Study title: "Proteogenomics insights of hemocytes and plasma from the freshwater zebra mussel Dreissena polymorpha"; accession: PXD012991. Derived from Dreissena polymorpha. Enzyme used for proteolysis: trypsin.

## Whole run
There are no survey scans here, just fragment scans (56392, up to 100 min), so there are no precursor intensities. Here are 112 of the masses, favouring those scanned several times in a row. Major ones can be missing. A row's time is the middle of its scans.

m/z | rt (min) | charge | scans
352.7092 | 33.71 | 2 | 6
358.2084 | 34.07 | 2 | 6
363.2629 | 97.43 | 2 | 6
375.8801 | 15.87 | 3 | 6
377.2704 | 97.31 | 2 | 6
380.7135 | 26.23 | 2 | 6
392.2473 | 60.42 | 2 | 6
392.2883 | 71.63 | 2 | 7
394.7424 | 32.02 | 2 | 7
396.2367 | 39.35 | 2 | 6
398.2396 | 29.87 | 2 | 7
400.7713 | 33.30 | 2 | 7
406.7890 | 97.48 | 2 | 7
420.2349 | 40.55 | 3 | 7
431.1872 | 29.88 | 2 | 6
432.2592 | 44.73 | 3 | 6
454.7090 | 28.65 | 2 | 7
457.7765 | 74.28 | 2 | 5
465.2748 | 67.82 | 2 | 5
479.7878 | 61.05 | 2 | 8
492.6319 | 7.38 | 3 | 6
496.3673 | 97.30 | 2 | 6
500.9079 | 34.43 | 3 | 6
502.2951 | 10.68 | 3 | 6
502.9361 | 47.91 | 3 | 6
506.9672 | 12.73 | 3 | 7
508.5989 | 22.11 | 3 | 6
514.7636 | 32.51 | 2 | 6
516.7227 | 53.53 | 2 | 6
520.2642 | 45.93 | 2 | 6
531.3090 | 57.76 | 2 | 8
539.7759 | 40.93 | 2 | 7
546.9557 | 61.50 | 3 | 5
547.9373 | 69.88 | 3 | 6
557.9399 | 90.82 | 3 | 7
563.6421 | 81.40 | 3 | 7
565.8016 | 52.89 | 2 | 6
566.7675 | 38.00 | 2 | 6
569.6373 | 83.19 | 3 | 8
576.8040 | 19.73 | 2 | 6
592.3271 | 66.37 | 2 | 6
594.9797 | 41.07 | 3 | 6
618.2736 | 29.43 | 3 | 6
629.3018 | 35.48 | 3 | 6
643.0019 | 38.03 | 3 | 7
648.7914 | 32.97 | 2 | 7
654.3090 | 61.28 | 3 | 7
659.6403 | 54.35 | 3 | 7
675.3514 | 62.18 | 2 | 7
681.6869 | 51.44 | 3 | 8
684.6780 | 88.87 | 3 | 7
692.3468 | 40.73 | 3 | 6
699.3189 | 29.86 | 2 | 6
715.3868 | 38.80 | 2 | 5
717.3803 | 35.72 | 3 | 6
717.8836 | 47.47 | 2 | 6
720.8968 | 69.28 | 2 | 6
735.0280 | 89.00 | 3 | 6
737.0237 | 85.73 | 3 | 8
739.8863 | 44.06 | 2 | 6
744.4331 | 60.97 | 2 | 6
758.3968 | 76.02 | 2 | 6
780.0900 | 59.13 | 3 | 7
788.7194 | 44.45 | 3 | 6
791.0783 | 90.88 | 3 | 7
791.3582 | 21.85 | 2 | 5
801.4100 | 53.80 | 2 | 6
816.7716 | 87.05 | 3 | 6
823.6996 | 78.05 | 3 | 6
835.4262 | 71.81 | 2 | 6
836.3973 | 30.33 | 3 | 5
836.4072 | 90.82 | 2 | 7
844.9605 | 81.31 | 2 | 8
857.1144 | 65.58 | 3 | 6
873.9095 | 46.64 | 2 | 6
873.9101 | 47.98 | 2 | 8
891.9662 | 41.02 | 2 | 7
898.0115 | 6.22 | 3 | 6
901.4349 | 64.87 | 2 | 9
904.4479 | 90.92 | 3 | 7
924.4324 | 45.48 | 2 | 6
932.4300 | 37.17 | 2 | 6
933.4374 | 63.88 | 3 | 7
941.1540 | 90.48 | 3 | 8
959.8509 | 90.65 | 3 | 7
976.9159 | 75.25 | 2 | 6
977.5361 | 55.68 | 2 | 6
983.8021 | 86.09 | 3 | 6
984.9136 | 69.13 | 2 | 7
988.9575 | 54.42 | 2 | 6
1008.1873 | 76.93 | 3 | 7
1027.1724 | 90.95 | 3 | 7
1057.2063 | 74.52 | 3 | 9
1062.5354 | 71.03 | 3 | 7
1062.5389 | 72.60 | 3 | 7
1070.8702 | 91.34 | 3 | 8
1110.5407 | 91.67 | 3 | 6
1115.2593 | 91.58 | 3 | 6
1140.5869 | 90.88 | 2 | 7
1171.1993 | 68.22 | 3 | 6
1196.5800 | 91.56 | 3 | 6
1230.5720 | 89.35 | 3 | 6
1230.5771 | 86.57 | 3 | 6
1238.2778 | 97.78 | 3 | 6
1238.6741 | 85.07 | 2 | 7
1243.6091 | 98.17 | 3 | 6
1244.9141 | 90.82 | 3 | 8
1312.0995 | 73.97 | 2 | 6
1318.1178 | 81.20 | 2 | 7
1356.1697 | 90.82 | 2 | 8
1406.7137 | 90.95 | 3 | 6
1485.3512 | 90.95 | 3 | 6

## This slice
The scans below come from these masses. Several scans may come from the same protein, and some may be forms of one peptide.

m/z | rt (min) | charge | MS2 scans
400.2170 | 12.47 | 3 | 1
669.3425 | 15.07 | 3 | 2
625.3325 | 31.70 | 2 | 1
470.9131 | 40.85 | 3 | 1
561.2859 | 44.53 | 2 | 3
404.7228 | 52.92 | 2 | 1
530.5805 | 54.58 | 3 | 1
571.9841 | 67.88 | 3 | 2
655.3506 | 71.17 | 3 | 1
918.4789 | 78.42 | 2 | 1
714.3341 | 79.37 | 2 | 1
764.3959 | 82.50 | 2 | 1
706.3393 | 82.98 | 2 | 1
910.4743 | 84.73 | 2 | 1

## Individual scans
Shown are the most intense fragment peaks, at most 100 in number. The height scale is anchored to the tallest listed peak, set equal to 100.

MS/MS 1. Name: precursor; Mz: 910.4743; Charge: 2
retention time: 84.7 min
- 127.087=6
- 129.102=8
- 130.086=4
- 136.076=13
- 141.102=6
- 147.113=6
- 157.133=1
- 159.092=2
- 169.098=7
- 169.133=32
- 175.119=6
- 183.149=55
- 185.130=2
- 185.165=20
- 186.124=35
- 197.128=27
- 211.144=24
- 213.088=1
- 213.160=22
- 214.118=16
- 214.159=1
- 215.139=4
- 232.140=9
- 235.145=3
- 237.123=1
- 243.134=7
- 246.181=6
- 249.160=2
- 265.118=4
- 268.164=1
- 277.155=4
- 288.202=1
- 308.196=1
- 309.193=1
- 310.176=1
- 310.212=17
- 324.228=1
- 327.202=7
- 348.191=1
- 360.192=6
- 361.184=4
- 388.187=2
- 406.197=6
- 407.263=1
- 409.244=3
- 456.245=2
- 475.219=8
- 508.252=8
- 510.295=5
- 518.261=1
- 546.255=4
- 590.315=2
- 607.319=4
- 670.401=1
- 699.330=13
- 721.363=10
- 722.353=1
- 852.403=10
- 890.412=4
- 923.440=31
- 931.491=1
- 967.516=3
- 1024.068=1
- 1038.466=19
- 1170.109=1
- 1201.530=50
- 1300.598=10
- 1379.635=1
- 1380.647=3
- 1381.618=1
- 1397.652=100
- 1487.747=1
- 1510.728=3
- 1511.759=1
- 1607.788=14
Top hit: IVPIPVYDAMNVFEGR [0.99]
Fragment matches: 136.08 imm Y, 169.13 int. VP-CO, 175.12 y_1, 183.15 int. PI-CO, 185.17 a_2, 197.13 int. VP, 211.14 int. PI, 213.16 b_2, 232.14 y_2, 308.20 int. PIP, 310.21 b_3, 360.19 int. PVY, 361.18 y_3, 407.26 int. VPIP, 475.22 int. PVYD, 508.25 y_4, 546.26 int. PVYDA, 607.32 y_5, 699.33 y_12++, 721.36 y_6, 852.40 y_7, 923.44 y_8, 1038.47 y_9, 1201.53 y_10, 1300.60 y_11, 1379.64 y_12-H2O, 1397.65 y_12, 1510.73 y_13, 1607.79 y_14
Likely also present: NVLEYLAITEVVDRM[Oxidation]EDLVTYVK [z=3] - 147.11 y_1, 214.12 b_2, 246.18 y_2, 327.20 b_3, 409.24 y_3, 456.25 b_4, 510.30 y_4

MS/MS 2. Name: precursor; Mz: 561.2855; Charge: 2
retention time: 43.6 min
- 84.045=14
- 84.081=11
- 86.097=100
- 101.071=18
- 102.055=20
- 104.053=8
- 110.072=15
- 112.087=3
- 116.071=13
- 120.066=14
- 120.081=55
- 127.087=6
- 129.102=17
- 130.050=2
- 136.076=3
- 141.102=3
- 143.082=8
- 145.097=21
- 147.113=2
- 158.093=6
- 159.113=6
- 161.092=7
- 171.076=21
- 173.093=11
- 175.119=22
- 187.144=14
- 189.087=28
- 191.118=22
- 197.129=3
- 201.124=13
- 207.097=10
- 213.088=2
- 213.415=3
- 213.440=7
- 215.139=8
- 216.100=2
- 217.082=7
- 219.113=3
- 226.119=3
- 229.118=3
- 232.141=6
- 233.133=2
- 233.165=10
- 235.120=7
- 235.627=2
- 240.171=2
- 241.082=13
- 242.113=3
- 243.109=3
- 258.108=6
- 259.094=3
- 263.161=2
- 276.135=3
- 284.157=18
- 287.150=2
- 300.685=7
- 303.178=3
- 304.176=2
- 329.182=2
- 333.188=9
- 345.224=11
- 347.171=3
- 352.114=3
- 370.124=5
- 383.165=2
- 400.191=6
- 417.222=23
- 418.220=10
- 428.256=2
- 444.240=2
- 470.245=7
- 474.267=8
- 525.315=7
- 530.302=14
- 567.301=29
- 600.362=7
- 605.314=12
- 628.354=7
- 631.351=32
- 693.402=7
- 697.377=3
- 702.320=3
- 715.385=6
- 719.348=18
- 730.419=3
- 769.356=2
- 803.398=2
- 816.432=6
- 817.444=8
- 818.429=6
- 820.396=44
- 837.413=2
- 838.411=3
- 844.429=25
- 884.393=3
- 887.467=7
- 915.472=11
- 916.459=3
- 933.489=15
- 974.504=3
Top hit: STITNMEIGR [0.99]
Fragment matches: 84.05 imm E-H2O, 86.10 imm L/I, 102.06 imm E, 104.05 imm M, 112.09 imm R-NH3, 158.09 y_1-NH3, 161.09 a_2, 171.08 b_2-H2O, 175.12 y_1, 189.09 b_2, 232.14 y_2, 284.16 b_3-H2O, 329.18 int. ITN, 345.22 y_3, 474.27 y_4, 702.32 y_6-NH3, 719.35 y_6, 820.40 y_7, 915.47 y_8-H2O, 916.46 y_8-NH3, 933.49 y_8

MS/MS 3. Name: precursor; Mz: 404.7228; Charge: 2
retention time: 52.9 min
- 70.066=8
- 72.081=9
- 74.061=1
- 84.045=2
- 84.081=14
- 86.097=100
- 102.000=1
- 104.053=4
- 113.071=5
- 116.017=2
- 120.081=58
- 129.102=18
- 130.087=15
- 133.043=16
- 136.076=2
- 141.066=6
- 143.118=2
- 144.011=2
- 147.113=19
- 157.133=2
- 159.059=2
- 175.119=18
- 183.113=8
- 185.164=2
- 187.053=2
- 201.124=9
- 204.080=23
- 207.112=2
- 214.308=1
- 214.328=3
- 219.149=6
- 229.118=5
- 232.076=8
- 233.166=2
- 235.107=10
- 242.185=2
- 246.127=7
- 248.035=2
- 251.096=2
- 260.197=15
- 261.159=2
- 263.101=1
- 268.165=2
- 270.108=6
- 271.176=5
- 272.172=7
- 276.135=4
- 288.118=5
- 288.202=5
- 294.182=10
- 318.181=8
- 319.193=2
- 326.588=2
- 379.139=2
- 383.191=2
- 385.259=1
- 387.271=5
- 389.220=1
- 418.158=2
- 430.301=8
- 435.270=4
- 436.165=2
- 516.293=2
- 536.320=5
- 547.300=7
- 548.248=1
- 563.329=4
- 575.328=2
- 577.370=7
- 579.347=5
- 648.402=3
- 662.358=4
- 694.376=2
Top hit: C[Carbamidomethyl]AFGILK [0.98]
Fragment matches: 84.08 imm K-NH3, 86.10 imm L/I, 120.08 imm F, 129.10 y_1-H2O, 130.09 y_1-NH3, 133.04 a_1, 147.11 y_1, 204.08 a_2, 232.08 b_2, 242.19 y_2-H2O, 260.20 y_2, 276.14 int. AFG, 318.18 int. FGI, 379.14 b_3, 389.22 int. AFGI, 418.16 b_4-H2O, 430.30 y_4, 436.17 b_4, 577.37 y_5, 648.40 y_6

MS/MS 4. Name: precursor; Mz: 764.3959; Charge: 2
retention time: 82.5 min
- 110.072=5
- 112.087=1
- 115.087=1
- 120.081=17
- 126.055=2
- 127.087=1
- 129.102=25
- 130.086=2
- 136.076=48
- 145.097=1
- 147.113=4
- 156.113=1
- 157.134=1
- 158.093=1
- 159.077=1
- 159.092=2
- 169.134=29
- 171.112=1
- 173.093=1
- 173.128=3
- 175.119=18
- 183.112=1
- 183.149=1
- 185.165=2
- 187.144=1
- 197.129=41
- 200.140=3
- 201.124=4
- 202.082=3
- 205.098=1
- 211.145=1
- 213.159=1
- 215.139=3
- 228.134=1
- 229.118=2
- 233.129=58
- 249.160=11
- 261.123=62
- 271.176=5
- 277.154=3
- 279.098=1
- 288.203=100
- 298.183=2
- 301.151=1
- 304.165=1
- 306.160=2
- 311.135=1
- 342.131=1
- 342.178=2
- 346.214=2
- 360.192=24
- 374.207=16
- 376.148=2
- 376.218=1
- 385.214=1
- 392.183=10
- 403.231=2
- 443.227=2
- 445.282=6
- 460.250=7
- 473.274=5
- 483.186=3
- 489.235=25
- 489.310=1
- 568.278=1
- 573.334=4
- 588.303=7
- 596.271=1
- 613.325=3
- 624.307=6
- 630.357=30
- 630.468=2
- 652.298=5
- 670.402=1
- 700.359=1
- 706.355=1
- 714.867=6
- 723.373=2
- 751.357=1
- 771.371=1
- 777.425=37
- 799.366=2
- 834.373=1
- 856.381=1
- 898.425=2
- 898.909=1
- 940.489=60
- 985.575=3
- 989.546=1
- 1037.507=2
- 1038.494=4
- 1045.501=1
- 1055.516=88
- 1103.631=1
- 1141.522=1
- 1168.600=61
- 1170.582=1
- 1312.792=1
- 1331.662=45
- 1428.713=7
Top hit: VPYIDYFGLGDLR [0.99]
Fragment matches: 112.09 imm R-NH3, 120.08 imm F, 136.08 imm Y, 158.09 y_1-NH3, 169.13 a_2, 171.11 int. GL, 175.12 y_1, 197.13 b_2, 201.12 int. ID-CO, 205.10 int. FG, 228.13 int. GLG, 229.12 int. ID, 233.13 int. PY-CO, 249.16 int. YI-CO, 261.12 int. PY, 271.18 y_2-NH3, 277.15 int. YI, 279.10 int. DY, 288.20 y_2, 342.18 b_3-H2O, 360.19 b_3, 374.21 int. PYI, 392.18 int. YID, 403.23 y_3, 443.23 y_4-NH3, 445.28 a_4, 460.25 y_4, 473.27 b_4, 483.19 int. DYFG, 489.24 int. PYID, 573.33 y_5, 588.30 b_5, 613.33 y_6-NH3, 630.36 y_6, 652.30 int. PYIDY, 706.36 y_12-NH3++, 714.87 y_12++, 777.43 y_7, 799.37 int. PYIDYF, 940.49 y_8, 1037.51 y_9-H2O, 1038.49 y_9-NH3, 1055.52 y_9, 1168.60 y_10, 1331.66 y_11, 1428.71 y_12

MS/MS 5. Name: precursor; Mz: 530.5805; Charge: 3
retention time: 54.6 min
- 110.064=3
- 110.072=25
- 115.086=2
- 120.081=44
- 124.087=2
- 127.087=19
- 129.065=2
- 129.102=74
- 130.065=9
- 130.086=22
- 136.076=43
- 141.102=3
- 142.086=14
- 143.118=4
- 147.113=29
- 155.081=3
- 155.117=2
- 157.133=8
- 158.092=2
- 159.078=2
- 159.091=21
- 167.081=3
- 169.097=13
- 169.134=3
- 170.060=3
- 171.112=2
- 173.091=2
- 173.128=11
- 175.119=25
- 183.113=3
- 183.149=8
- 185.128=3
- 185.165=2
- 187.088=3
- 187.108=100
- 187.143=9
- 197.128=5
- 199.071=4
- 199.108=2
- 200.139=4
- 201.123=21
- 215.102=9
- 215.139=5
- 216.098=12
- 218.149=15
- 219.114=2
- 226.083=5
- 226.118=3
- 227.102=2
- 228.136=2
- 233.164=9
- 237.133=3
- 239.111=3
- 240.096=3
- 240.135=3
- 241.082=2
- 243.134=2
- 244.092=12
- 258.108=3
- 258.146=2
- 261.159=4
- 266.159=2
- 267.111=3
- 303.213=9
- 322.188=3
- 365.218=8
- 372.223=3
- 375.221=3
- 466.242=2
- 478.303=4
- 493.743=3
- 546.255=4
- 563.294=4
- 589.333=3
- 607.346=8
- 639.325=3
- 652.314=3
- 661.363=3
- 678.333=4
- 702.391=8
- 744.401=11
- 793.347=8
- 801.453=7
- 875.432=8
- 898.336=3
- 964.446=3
Top hit: DVNEEQMHELFAK [0.99]
Fragment matches: 110.07 imm H, 120.08 imm F, 129.10 y_1-H2O, 130.09 y_1-NH3, 147.11 y_1, 183.11 y_3++, 187.11 a_2, 200.14 y_2-H2O, 201.12 y_2-NH3, 215.10 b_2, 215.14 int. EL-CO, 216.10 int. NE-CO, 218.15 y_2, 219.11 int. FA, 226.08 int. NE-H2O, 233.16 int. LF-CO, 240.10 int. EQ-H2O, 243.13 int. EL, 244.09 int. NE, 258.11 int. EQ, 261.16 int. LF, 267.11 int. HE, 365.22 y_3, 478.30 y_4, 493.74 y_8-NH3++, 589.33 y_5-H2O, 607.35 y_5, 744.40 y_6

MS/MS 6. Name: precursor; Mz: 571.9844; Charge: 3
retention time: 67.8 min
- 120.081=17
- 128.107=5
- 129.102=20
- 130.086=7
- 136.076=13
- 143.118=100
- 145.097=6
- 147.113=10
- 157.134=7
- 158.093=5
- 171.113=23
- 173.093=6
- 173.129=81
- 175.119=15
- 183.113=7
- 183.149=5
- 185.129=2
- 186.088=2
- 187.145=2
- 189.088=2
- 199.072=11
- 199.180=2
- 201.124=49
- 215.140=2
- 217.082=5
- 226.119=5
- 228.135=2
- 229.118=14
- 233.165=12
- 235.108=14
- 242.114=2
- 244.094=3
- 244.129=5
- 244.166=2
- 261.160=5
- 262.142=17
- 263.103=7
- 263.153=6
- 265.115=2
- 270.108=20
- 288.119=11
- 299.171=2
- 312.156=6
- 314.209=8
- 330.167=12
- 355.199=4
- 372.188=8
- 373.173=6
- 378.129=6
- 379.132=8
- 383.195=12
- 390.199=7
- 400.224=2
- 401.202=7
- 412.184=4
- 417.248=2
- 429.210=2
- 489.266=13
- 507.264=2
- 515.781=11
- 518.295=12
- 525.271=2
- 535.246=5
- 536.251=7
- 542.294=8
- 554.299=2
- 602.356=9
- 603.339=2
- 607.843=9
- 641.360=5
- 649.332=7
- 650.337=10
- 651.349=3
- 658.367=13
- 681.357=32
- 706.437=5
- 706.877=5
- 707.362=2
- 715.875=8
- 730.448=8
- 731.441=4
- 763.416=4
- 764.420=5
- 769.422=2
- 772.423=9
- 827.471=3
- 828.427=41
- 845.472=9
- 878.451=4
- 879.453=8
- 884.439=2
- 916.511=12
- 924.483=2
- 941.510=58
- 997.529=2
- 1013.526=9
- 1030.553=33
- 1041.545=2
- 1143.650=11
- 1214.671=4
Top hit: GILDTAINADKIVQDK [0.99]
Fragment matches: 129.10 y_1-H2O, 130.09 y_1-NH3, 143.12 a_2, 147.11 y_1, 171.11 b_2, 244.13 y_2-H2O, 262.14 y_2, 270.11 int. DTA-H2O, 288.12 int. DTA, 299.17 int. AIN, 312.16 int. LDT-H2O, 330.17 int. LDT, 372.19 y_3-H2O, 373.17 y_3-NH3, 390.20 y_3, 401.20 int. LDTA, 429.21 int. NADK, 489.27 y_4, 507.26 y_9-NH3++, 515.78 y_9++, 602.36 y_5, 607.84 y_11++, 658.37 y_12++, 706.88 y_13-H2O++, 707.36 y_13-NH3++, 715.88 y_13++, 730.45 y_6, 763.42 y_14-H2O++, 772.42 y_14++, 827.47 y_7-H2O, 845.47 y_7, 916.51 y_8, 1013.53 y_9-NH3, 1030.55 y_9, 1143.65 y_10, 1214.67 y_11

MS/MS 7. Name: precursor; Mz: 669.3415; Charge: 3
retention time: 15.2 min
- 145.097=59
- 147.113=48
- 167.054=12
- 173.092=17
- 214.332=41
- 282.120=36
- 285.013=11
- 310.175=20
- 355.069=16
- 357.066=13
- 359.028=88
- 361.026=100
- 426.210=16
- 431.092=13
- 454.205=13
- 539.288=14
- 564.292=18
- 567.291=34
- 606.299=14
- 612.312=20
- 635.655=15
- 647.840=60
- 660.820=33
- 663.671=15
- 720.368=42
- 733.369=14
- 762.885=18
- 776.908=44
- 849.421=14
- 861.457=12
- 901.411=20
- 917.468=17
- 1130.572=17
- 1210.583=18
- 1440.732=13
Top hit: TASGHLTKPMRDESGKYK [0.90]
Fragment matches: 145.10 a_2, 147.11 y_1, 173.09 b_2, 282.12 int. SGH, 310.18 y_2, 426.21 a_5, 454.21 b_5, 567.29 b_6, 663.67 p-NH3+++, 720.37 y_12++, 776.91 y_13++, 917.47 y_16++, 1210.58 y_10

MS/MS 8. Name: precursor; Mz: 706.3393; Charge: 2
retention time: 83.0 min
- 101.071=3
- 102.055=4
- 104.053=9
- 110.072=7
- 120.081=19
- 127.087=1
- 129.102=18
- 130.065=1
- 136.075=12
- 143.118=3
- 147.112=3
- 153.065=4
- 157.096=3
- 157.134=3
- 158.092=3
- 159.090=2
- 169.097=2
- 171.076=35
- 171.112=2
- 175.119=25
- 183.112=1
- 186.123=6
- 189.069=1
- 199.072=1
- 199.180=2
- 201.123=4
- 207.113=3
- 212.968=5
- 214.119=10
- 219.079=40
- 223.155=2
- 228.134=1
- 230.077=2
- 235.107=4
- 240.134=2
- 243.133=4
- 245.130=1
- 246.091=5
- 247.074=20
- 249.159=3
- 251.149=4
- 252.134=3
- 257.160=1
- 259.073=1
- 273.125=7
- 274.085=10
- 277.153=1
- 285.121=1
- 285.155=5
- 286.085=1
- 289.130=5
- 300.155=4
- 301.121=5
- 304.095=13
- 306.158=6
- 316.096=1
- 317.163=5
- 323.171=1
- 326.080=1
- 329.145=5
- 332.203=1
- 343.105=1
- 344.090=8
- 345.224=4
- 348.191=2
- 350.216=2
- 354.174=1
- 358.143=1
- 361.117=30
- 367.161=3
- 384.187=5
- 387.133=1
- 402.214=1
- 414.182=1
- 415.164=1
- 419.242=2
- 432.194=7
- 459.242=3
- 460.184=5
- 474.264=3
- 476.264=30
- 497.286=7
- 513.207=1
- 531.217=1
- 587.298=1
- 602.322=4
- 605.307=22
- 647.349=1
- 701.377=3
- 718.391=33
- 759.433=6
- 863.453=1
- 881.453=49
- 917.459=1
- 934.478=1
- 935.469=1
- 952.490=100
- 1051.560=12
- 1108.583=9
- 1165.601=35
Top hit: DMGGVAYLEGLMR [0.99]
Fragment matches: 102.06 imm E, 104.05 imm M, 129.10 int. GV-CO, 136.08 imm Y, 143.12 int. VA-CO, 157.10 int. GV, 158.09 y_1-NH3, 171.11 int. VA, 175.12 y_1, 189.07 int. MG, 207.11 int. AY-CO, 214.12 int. GGV, 219.08 a_2, 228.13 int. GVA, 235.11 int. AY, 243.13 int. LE, 245.13 int. LM, 246.09 int. MGG, 247.07 b_2, 249.16 int. YL-CO, 277.15 int. YL, 285.16 int. GGVA, 286.09 b_3-H2O, 289.13 y_2-NH3, 300.16 int. LEG, 304.10 b_3, 306.16 y_2, 343.11 b_4-H2O, 348.19 int. AYL, 361.12 b_4, 402.21 y_3-NH3, 419.24 y_3, 459.24 y_4-NH3, 460.18 b_5, 476.26 y_4, 513.21 b_6-H2O, 531.22 b_6, 587.30 y_5-H2O, 605.31 y_5, 718.39 y_6, 881.45 y_7, 934.48 y_8-H2O, 935.47 y_8-NH3, 952.49 y_8, 1051.56 y_9, 1108.58 y_10, 1165.60 y_11

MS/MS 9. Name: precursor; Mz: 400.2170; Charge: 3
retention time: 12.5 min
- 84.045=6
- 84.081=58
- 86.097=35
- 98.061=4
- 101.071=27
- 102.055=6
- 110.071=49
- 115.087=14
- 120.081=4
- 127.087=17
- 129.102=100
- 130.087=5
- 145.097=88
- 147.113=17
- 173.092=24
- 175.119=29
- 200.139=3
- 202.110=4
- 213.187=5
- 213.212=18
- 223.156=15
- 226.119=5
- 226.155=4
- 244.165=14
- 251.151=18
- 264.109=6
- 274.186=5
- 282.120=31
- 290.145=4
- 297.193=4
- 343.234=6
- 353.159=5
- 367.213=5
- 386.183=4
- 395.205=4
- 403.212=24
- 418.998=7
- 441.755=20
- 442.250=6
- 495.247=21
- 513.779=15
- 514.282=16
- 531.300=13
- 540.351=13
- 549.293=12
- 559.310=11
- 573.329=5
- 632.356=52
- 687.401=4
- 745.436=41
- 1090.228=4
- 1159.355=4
Relative to scan 7, this peptide measures about 807.37 Da lighter. The peaks in common include that scan's b_2. Moved by the same mass, divided by the ion's charge: scan 7's y_10 to 403.21 (y_3 here), y_16++ to 513.78 (y_9++ here).
Top hit: TASGHLTKPMR [0.99]
Fragment matches: 84.08 imm K-NH3, 86.10 imm L/I, 110.07 imm H, 145.10 a_2, 173.09 b_2, 175.12 y_1, 202.11 y_3++, 223.16 int. HL-CO, 226.16 int. KP, 251.15 int. HL, 264.11 int. SGH-H2O, 282.12 int. SGH, 343.23 int. LTK, 353.16 int. ASGH, 386.18 y_3-NH3, 395.21 int. SGHL, 403.21 y_3, 441.76 y_7++, 513.78 y_9++, 514.28 y_4-NH3, 531.30 y_4, 549.29 y_10++, 632.36 y_5, 745.44 y_6

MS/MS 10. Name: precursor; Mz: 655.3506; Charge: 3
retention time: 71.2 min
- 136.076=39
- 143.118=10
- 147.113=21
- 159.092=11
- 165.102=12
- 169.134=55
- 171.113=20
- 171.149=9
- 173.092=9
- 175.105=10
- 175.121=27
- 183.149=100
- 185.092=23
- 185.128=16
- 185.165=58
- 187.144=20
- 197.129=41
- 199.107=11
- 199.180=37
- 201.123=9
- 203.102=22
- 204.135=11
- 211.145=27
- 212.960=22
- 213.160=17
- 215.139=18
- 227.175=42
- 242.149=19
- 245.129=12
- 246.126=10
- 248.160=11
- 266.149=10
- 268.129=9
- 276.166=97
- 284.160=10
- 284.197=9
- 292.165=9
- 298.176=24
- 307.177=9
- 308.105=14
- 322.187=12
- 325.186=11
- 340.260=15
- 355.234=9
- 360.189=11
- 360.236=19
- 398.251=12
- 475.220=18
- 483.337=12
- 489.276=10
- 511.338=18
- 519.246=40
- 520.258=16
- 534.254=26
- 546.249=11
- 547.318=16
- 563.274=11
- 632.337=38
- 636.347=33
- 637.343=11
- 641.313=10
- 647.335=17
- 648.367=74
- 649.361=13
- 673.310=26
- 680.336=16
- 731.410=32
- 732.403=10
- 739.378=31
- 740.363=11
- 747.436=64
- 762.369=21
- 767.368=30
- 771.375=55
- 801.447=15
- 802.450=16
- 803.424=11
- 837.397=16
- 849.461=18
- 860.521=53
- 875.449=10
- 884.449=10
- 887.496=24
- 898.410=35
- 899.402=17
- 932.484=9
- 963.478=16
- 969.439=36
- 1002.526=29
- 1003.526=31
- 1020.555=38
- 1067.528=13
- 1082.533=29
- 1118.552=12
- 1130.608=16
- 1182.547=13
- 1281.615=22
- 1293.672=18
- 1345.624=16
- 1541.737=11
Compared with scan 1, the neutral mass is about 144.10 Da heavier. Shared peaks include that scan's b_2. Moved by the same mass, divided by the ion's charge: scan 1's y_8 to 1067.53 (y_9 here), y_9 to 1182.55 (y_10 here), y_10 to 1345.62 (y_11 here), y_12 to 1541.74 (y_13 here), y_12++ to 771.38 (y_13++ here).
Top hit: IVPIPVYDAM[Oxidation]NVFEGRK [0.99]
Fragment matches: 136.08 imm Y, 147.11 y_1, 185.17 a_2, 213.16 b_2, 360.24 y_3, 489.28 y_4, 636.35 y_5, 641.31 y_11-CH4SO++, 673.31 y_11++, 739.38 y_13-CH4SO++, 762.37 y_13-H2O++, 771.38 y_13++, 849.46 y_7, 1003.53 y_9-CH4SO, 1067.53 y_9, 1118.55 y_10-CH4SO, 1182.55 y_10, 1281.62 y_11-CH4SO, 1345.62 y_11, 1541.74 y_13

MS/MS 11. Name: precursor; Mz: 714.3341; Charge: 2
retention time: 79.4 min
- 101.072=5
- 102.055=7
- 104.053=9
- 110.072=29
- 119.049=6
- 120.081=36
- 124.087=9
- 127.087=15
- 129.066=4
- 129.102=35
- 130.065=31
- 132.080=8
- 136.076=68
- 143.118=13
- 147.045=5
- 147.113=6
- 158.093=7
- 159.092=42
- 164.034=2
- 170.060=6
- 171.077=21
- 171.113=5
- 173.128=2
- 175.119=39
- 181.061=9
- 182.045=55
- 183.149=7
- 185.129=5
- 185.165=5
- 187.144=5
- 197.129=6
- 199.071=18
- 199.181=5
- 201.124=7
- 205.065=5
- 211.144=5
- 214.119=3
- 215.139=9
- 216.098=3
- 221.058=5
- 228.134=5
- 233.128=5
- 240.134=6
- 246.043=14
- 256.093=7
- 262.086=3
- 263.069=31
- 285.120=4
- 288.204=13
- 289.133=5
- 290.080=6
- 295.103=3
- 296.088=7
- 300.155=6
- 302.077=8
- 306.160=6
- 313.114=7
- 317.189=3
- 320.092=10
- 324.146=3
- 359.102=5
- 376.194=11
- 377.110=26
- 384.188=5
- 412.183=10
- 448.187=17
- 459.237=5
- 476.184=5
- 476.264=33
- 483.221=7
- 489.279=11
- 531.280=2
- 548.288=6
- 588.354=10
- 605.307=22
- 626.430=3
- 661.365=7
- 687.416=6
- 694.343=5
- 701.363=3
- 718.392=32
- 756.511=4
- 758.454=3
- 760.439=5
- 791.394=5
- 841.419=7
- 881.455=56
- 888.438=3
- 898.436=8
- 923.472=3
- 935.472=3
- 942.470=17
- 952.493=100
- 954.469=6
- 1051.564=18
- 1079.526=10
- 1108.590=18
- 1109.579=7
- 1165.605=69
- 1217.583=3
Compared with scan 8, this peptide measures about 15.99 Da heavier. The peaks in common include scan 8's y_4, y_5, y_6, y_7, y_8, y_9, y_10 and y_11. Moved by the same mass: scan 8's b_2 to 263.07, b_3 to 320.09, b_4 to 377.11, b_5 to 476.18.
Top hit: DM[Oxidation]GGVAYLEGLMR [0.99]
Fragment matches: 102.06 imm E, 104.05 imm M, 136.08 imm Y, 143.12 int. VA-CO, 158.09 y_1-NH3, 171.11 int. VA, 175.12 y_1, 199.07 b_2-CH4SO, 205.07 int. M[Oxidation]G, 214.12 int. GGV, 228.13 int. GVA, 256.09 b_3-CH4SO, 262.09 int. M[Oxidation]GG, 263.07 b_2, 289.13 y_2-NH3, 300.16 int. LEG, 302.08 b_3-H2O, 306.16 y_2, 313.11 b_4-CH4SO, 320.09 b_3, 359.10 b_4-H2O, 377.11 b_4, 412.18 b_5-CH4SO, 448.19 a_5, 459.24 y_4-NH3, 476.18 b_5, 476.26 y_4, 483.22 b_6-CH4SO, 605.31 y_5, 701.36 y_6-NH3, 718.39 y_6, 881.46 y_7, 935.47 y_8-NH3, 952.49 y_8, 1051.56 y_9, 1108.59 y_10, 1165.61 y_11

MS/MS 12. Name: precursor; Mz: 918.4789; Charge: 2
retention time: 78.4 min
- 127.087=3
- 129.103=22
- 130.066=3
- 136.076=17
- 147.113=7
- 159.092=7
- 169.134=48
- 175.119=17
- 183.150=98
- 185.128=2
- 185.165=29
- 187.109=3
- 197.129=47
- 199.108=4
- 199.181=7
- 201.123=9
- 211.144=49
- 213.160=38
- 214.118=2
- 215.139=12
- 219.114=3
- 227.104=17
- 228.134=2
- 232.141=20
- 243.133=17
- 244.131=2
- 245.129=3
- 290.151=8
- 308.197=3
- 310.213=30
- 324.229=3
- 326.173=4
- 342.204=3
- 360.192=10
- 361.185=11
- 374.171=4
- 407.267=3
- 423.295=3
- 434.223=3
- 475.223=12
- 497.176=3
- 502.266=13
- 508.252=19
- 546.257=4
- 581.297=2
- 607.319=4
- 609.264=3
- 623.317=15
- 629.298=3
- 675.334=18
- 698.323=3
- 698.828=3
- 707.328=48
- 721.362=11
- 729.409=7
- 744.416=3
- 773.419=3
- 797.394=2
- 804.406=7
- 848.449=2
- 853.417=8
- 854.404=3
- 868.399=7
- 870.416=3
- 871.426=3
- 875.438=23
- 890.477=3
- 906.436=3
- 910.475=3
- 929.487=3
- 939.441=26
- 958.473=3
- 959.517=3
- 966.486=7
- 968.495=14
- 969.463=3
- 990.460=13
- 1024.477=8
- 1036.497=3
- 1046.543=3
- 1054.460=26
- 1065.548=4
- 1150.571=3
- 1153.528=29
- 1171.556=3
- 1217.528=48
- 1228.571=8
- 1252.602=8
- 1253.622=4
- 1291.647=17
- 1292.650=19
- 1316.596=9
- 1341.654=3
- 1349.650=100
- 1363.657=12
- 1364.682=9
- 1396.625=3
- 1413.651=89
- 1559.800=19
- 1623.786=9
Relative to scan 1, the neutral mass is about 16.01 Da heavier. The peaks in common include scan 1's b_2, b_3, y_1, y_2, y_3, y_4, y_5 and y_6. Shifted by that mass: scan 1's y_7 to 868.40, y_8 to 939.44, y_9 to 1054.46, y_10 to 1217.53, y_11 to 1316.60.
Top hit: IVPIPVYDAM[Oxidation]NVFEGR [0.90]
Fragment matches: 136.08 imm Y, 175.12 y_1, 185.17 a_2, 213.16 b_2, 232.14 y_2, 308.20 int. PIP, 310.21 b_3, 360.19 int. PVY, 361.19 y_3, 407.27 int. VPIP, 423.30 b_4, 508.25 y_4, 546.26 int. PVYDA, 607.32 y_5, 609.26 y_10++, 675.33 y_12-CH4SO++, 698.32 y_12-H2O++, 698.83 y_12-H2O++ isotope, 707.33 y_12++, 721.36 y_6, 804.41 y_7-CH4SO, 853.42 y_15-NH3++, 868.40 y_7, 875.44 y_8-CH4SO, 939.44 y_8, 990.46 y_9-CH4SO, 1054.46 y_9, 1153.53 y_10-CH4SO, 1217.53 y_10, 1252.60 y_11-CH4SO, 1316.60 y_11, 1349.65 y_12-CH4SO, 1396.63 y_12-NH3, 1413.65 y_12, 1623.79 y_14

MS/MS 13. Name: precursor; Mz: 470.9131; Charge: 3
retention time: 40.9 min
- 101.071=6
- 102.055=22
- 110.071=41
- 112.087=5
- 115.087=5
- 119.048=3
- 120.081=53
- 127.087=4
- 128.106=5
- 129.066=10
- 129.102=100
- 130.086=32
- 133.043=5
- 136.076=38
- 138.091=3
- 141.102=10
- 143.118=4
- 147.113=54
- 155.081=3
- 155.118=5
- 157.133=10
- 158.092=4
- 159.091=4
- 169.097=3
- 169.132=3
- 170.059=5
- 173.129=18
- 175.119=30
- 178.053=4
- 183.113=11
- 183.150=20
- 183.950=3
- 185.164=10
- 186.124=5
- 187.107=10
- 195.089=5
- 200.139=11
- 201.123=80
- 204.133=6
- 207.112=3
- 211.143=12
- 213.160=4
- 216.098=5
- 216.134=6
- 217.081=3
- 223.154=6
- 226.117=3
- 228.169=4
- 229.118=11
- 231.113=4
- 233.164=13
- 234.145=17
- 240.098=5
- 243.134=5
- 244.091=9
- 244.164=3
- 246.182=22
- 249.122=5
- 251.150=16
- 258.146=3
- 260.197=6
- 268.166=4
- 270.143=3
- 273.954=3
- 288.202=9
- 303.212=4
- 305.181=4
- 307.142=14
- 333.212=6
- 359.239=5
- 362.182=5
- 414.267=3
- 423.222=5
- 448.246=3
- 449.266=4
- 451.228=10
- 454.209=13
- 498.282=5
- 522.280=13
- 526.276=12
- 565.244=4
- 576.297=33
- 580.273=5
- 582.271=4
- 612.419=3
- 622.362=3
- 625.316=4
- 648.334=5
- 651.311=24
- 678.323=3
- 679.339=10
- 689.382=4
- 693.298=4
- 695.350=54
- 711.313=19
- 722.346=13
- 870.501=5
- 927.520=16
Top hit: HLEAAEALGADVSK [0.98]
Fragment matches: 102.06 imm E, 110.07 imm H, 129.10 y_1-H2O, 130.09 y_1-NH3, 147.11 y_1, 216.13 y_2-H2O, 223.15 a_2, 226.12 b_4++, 234.15 y_2, 244.09 int. GAD, 251.15 b_2, 333.21 y_3, 362.18 b_3-H2O, 448.25 y_4, 451.23 b_4, 576.30 y_6, 651.31 b_6, 689.38 y_7, 722.35 b_7

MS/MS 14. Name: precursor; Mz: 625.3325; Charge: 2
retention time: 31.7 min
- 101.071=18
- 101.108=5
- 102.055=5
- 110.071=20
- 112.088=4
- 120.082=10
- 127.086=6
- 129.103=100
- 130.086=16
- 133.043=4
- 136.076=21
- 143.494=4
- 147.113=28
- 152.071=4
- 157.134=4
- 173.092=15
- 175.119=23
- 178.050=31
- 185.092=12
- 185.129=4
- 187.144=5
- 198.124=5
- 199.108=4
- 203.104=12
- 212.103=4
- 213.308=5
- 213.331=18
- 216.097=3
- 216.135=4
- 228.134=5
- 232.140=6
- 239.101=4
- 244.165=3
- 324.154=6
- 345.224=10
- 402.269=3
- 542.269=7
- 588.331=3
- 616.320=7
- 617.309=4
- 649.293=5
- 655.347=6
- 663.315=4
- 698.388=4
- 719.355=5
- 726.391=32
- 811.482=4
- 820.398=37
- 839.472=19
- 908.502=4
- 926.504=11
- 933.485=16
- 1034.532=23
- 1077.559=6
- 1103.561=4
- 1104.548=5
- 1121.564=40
Against scan 2, the neutral mass is about 128.09 Da heavier. The peaks in common include scan 2's y_1, y_2, y_3, y_6, y_7 and y_8.
Top hit: KSTITNMEIGR [0.99]
Fragment matches: 101.11 a_1, 102.06 imm E, 112.09 imm R-NH3, 175.12 y_1, 198.12 b_2-H2O, 199.11 b_2-NH3, 216.14 b_2, 232.14 y_2, 345.22 y_3, 719.36 y_6, 820.40 y_7, 933.49 y_8, 1034.53 y_9, 1103.56 y_10-H2O, 1104.55 y_10-NH3, 1121.56 y_10

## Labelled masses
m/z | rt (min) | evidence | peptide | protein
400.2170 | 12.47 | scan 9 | TASGHLTKPMR | ALIX V-shaped domain-containing protein (A0A9D4HTJ0)
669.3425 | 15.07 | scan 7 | TASGHLTKPMRDESGKYK | ALIX V-shaped domain-containing protein (A0A9D4HTJ0)
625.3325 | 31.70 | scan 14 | KSTITNMEIGR | ALIX V-shaped domain-containing protein (A0A9D4HTJ0)
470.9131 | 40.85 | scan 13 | HLEAAEALGADVSK | hydroxyacid-oxoacid transhydrogenase (A0A9D3Z8I2)
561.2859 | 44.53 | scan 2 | STITNMEIGR | ALIX V-shaped domain-containing protein (A0A9D4HTJ0)
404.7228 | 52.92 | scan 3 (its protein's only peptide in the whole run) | C[Carbamidomethyl]AFGILK | Uncharacterized protein (A0A9D4DDQ2) (rests on one peptide)
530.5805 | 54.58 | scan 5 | DVNEEQMHELFAK | hydroxyacid-oxoacid transhydrogenase (A0A9D3Z8I2)
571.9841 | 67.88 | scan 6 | GILDTAINADKIVQDK | ALIX V-shaped domain-containing protein (A0A9D4HTJ0)
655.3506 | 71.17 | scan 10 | IVPIPVYDAM[Oxidation]NVFEGRK | ALIX V-shaped domain-containing protein (A0A9D4HTJ0)
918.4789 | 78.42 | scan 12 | IVPIPVYDAM[Oxidation]NVFEGR | ALIX V-shaped domain-containing protein (A0A9D4HTJ0)
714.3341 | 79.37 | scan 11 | DM[Oxidation]GGVAYLEGLMR | ALIX V-shaped domain-containing protein (A0A9D4HTJ0)
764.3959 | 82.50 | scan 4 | VPYIDYFGLGDLR | NADH dehydrogenase [ubiquinone] iron-sulfur protein 5 (A0A9D4R0R0)
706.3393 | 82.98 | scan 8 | DMGGVAYLEGLMR | ALIX V-shaped domain-containing protein (A0A9D4HTJ0)
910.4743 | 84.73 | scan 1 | IVPIPVYDAMNVFEGR | ALIX V-shaped domain-containing protein (A0A9D4HTJ0)

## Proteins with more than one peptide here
- Scans 1, 2, 6, 7, 8, 9, 10, 11, 12 and 14: 8 peptides of ALIX V-shaped domain-containing protein (DPMN_056792, A0A9D4HTJ0). These scans cover residues 21-47, 89-101 and 142-175 of its 336 residues.
- Scans 5 and 13: 2 peptides of hydroxyacid-oxoacid transhydrogenase (DPMN_072414, A0A9D3Z8I2). These scans cover residues 379-392 and 449-461 of its 466 residues.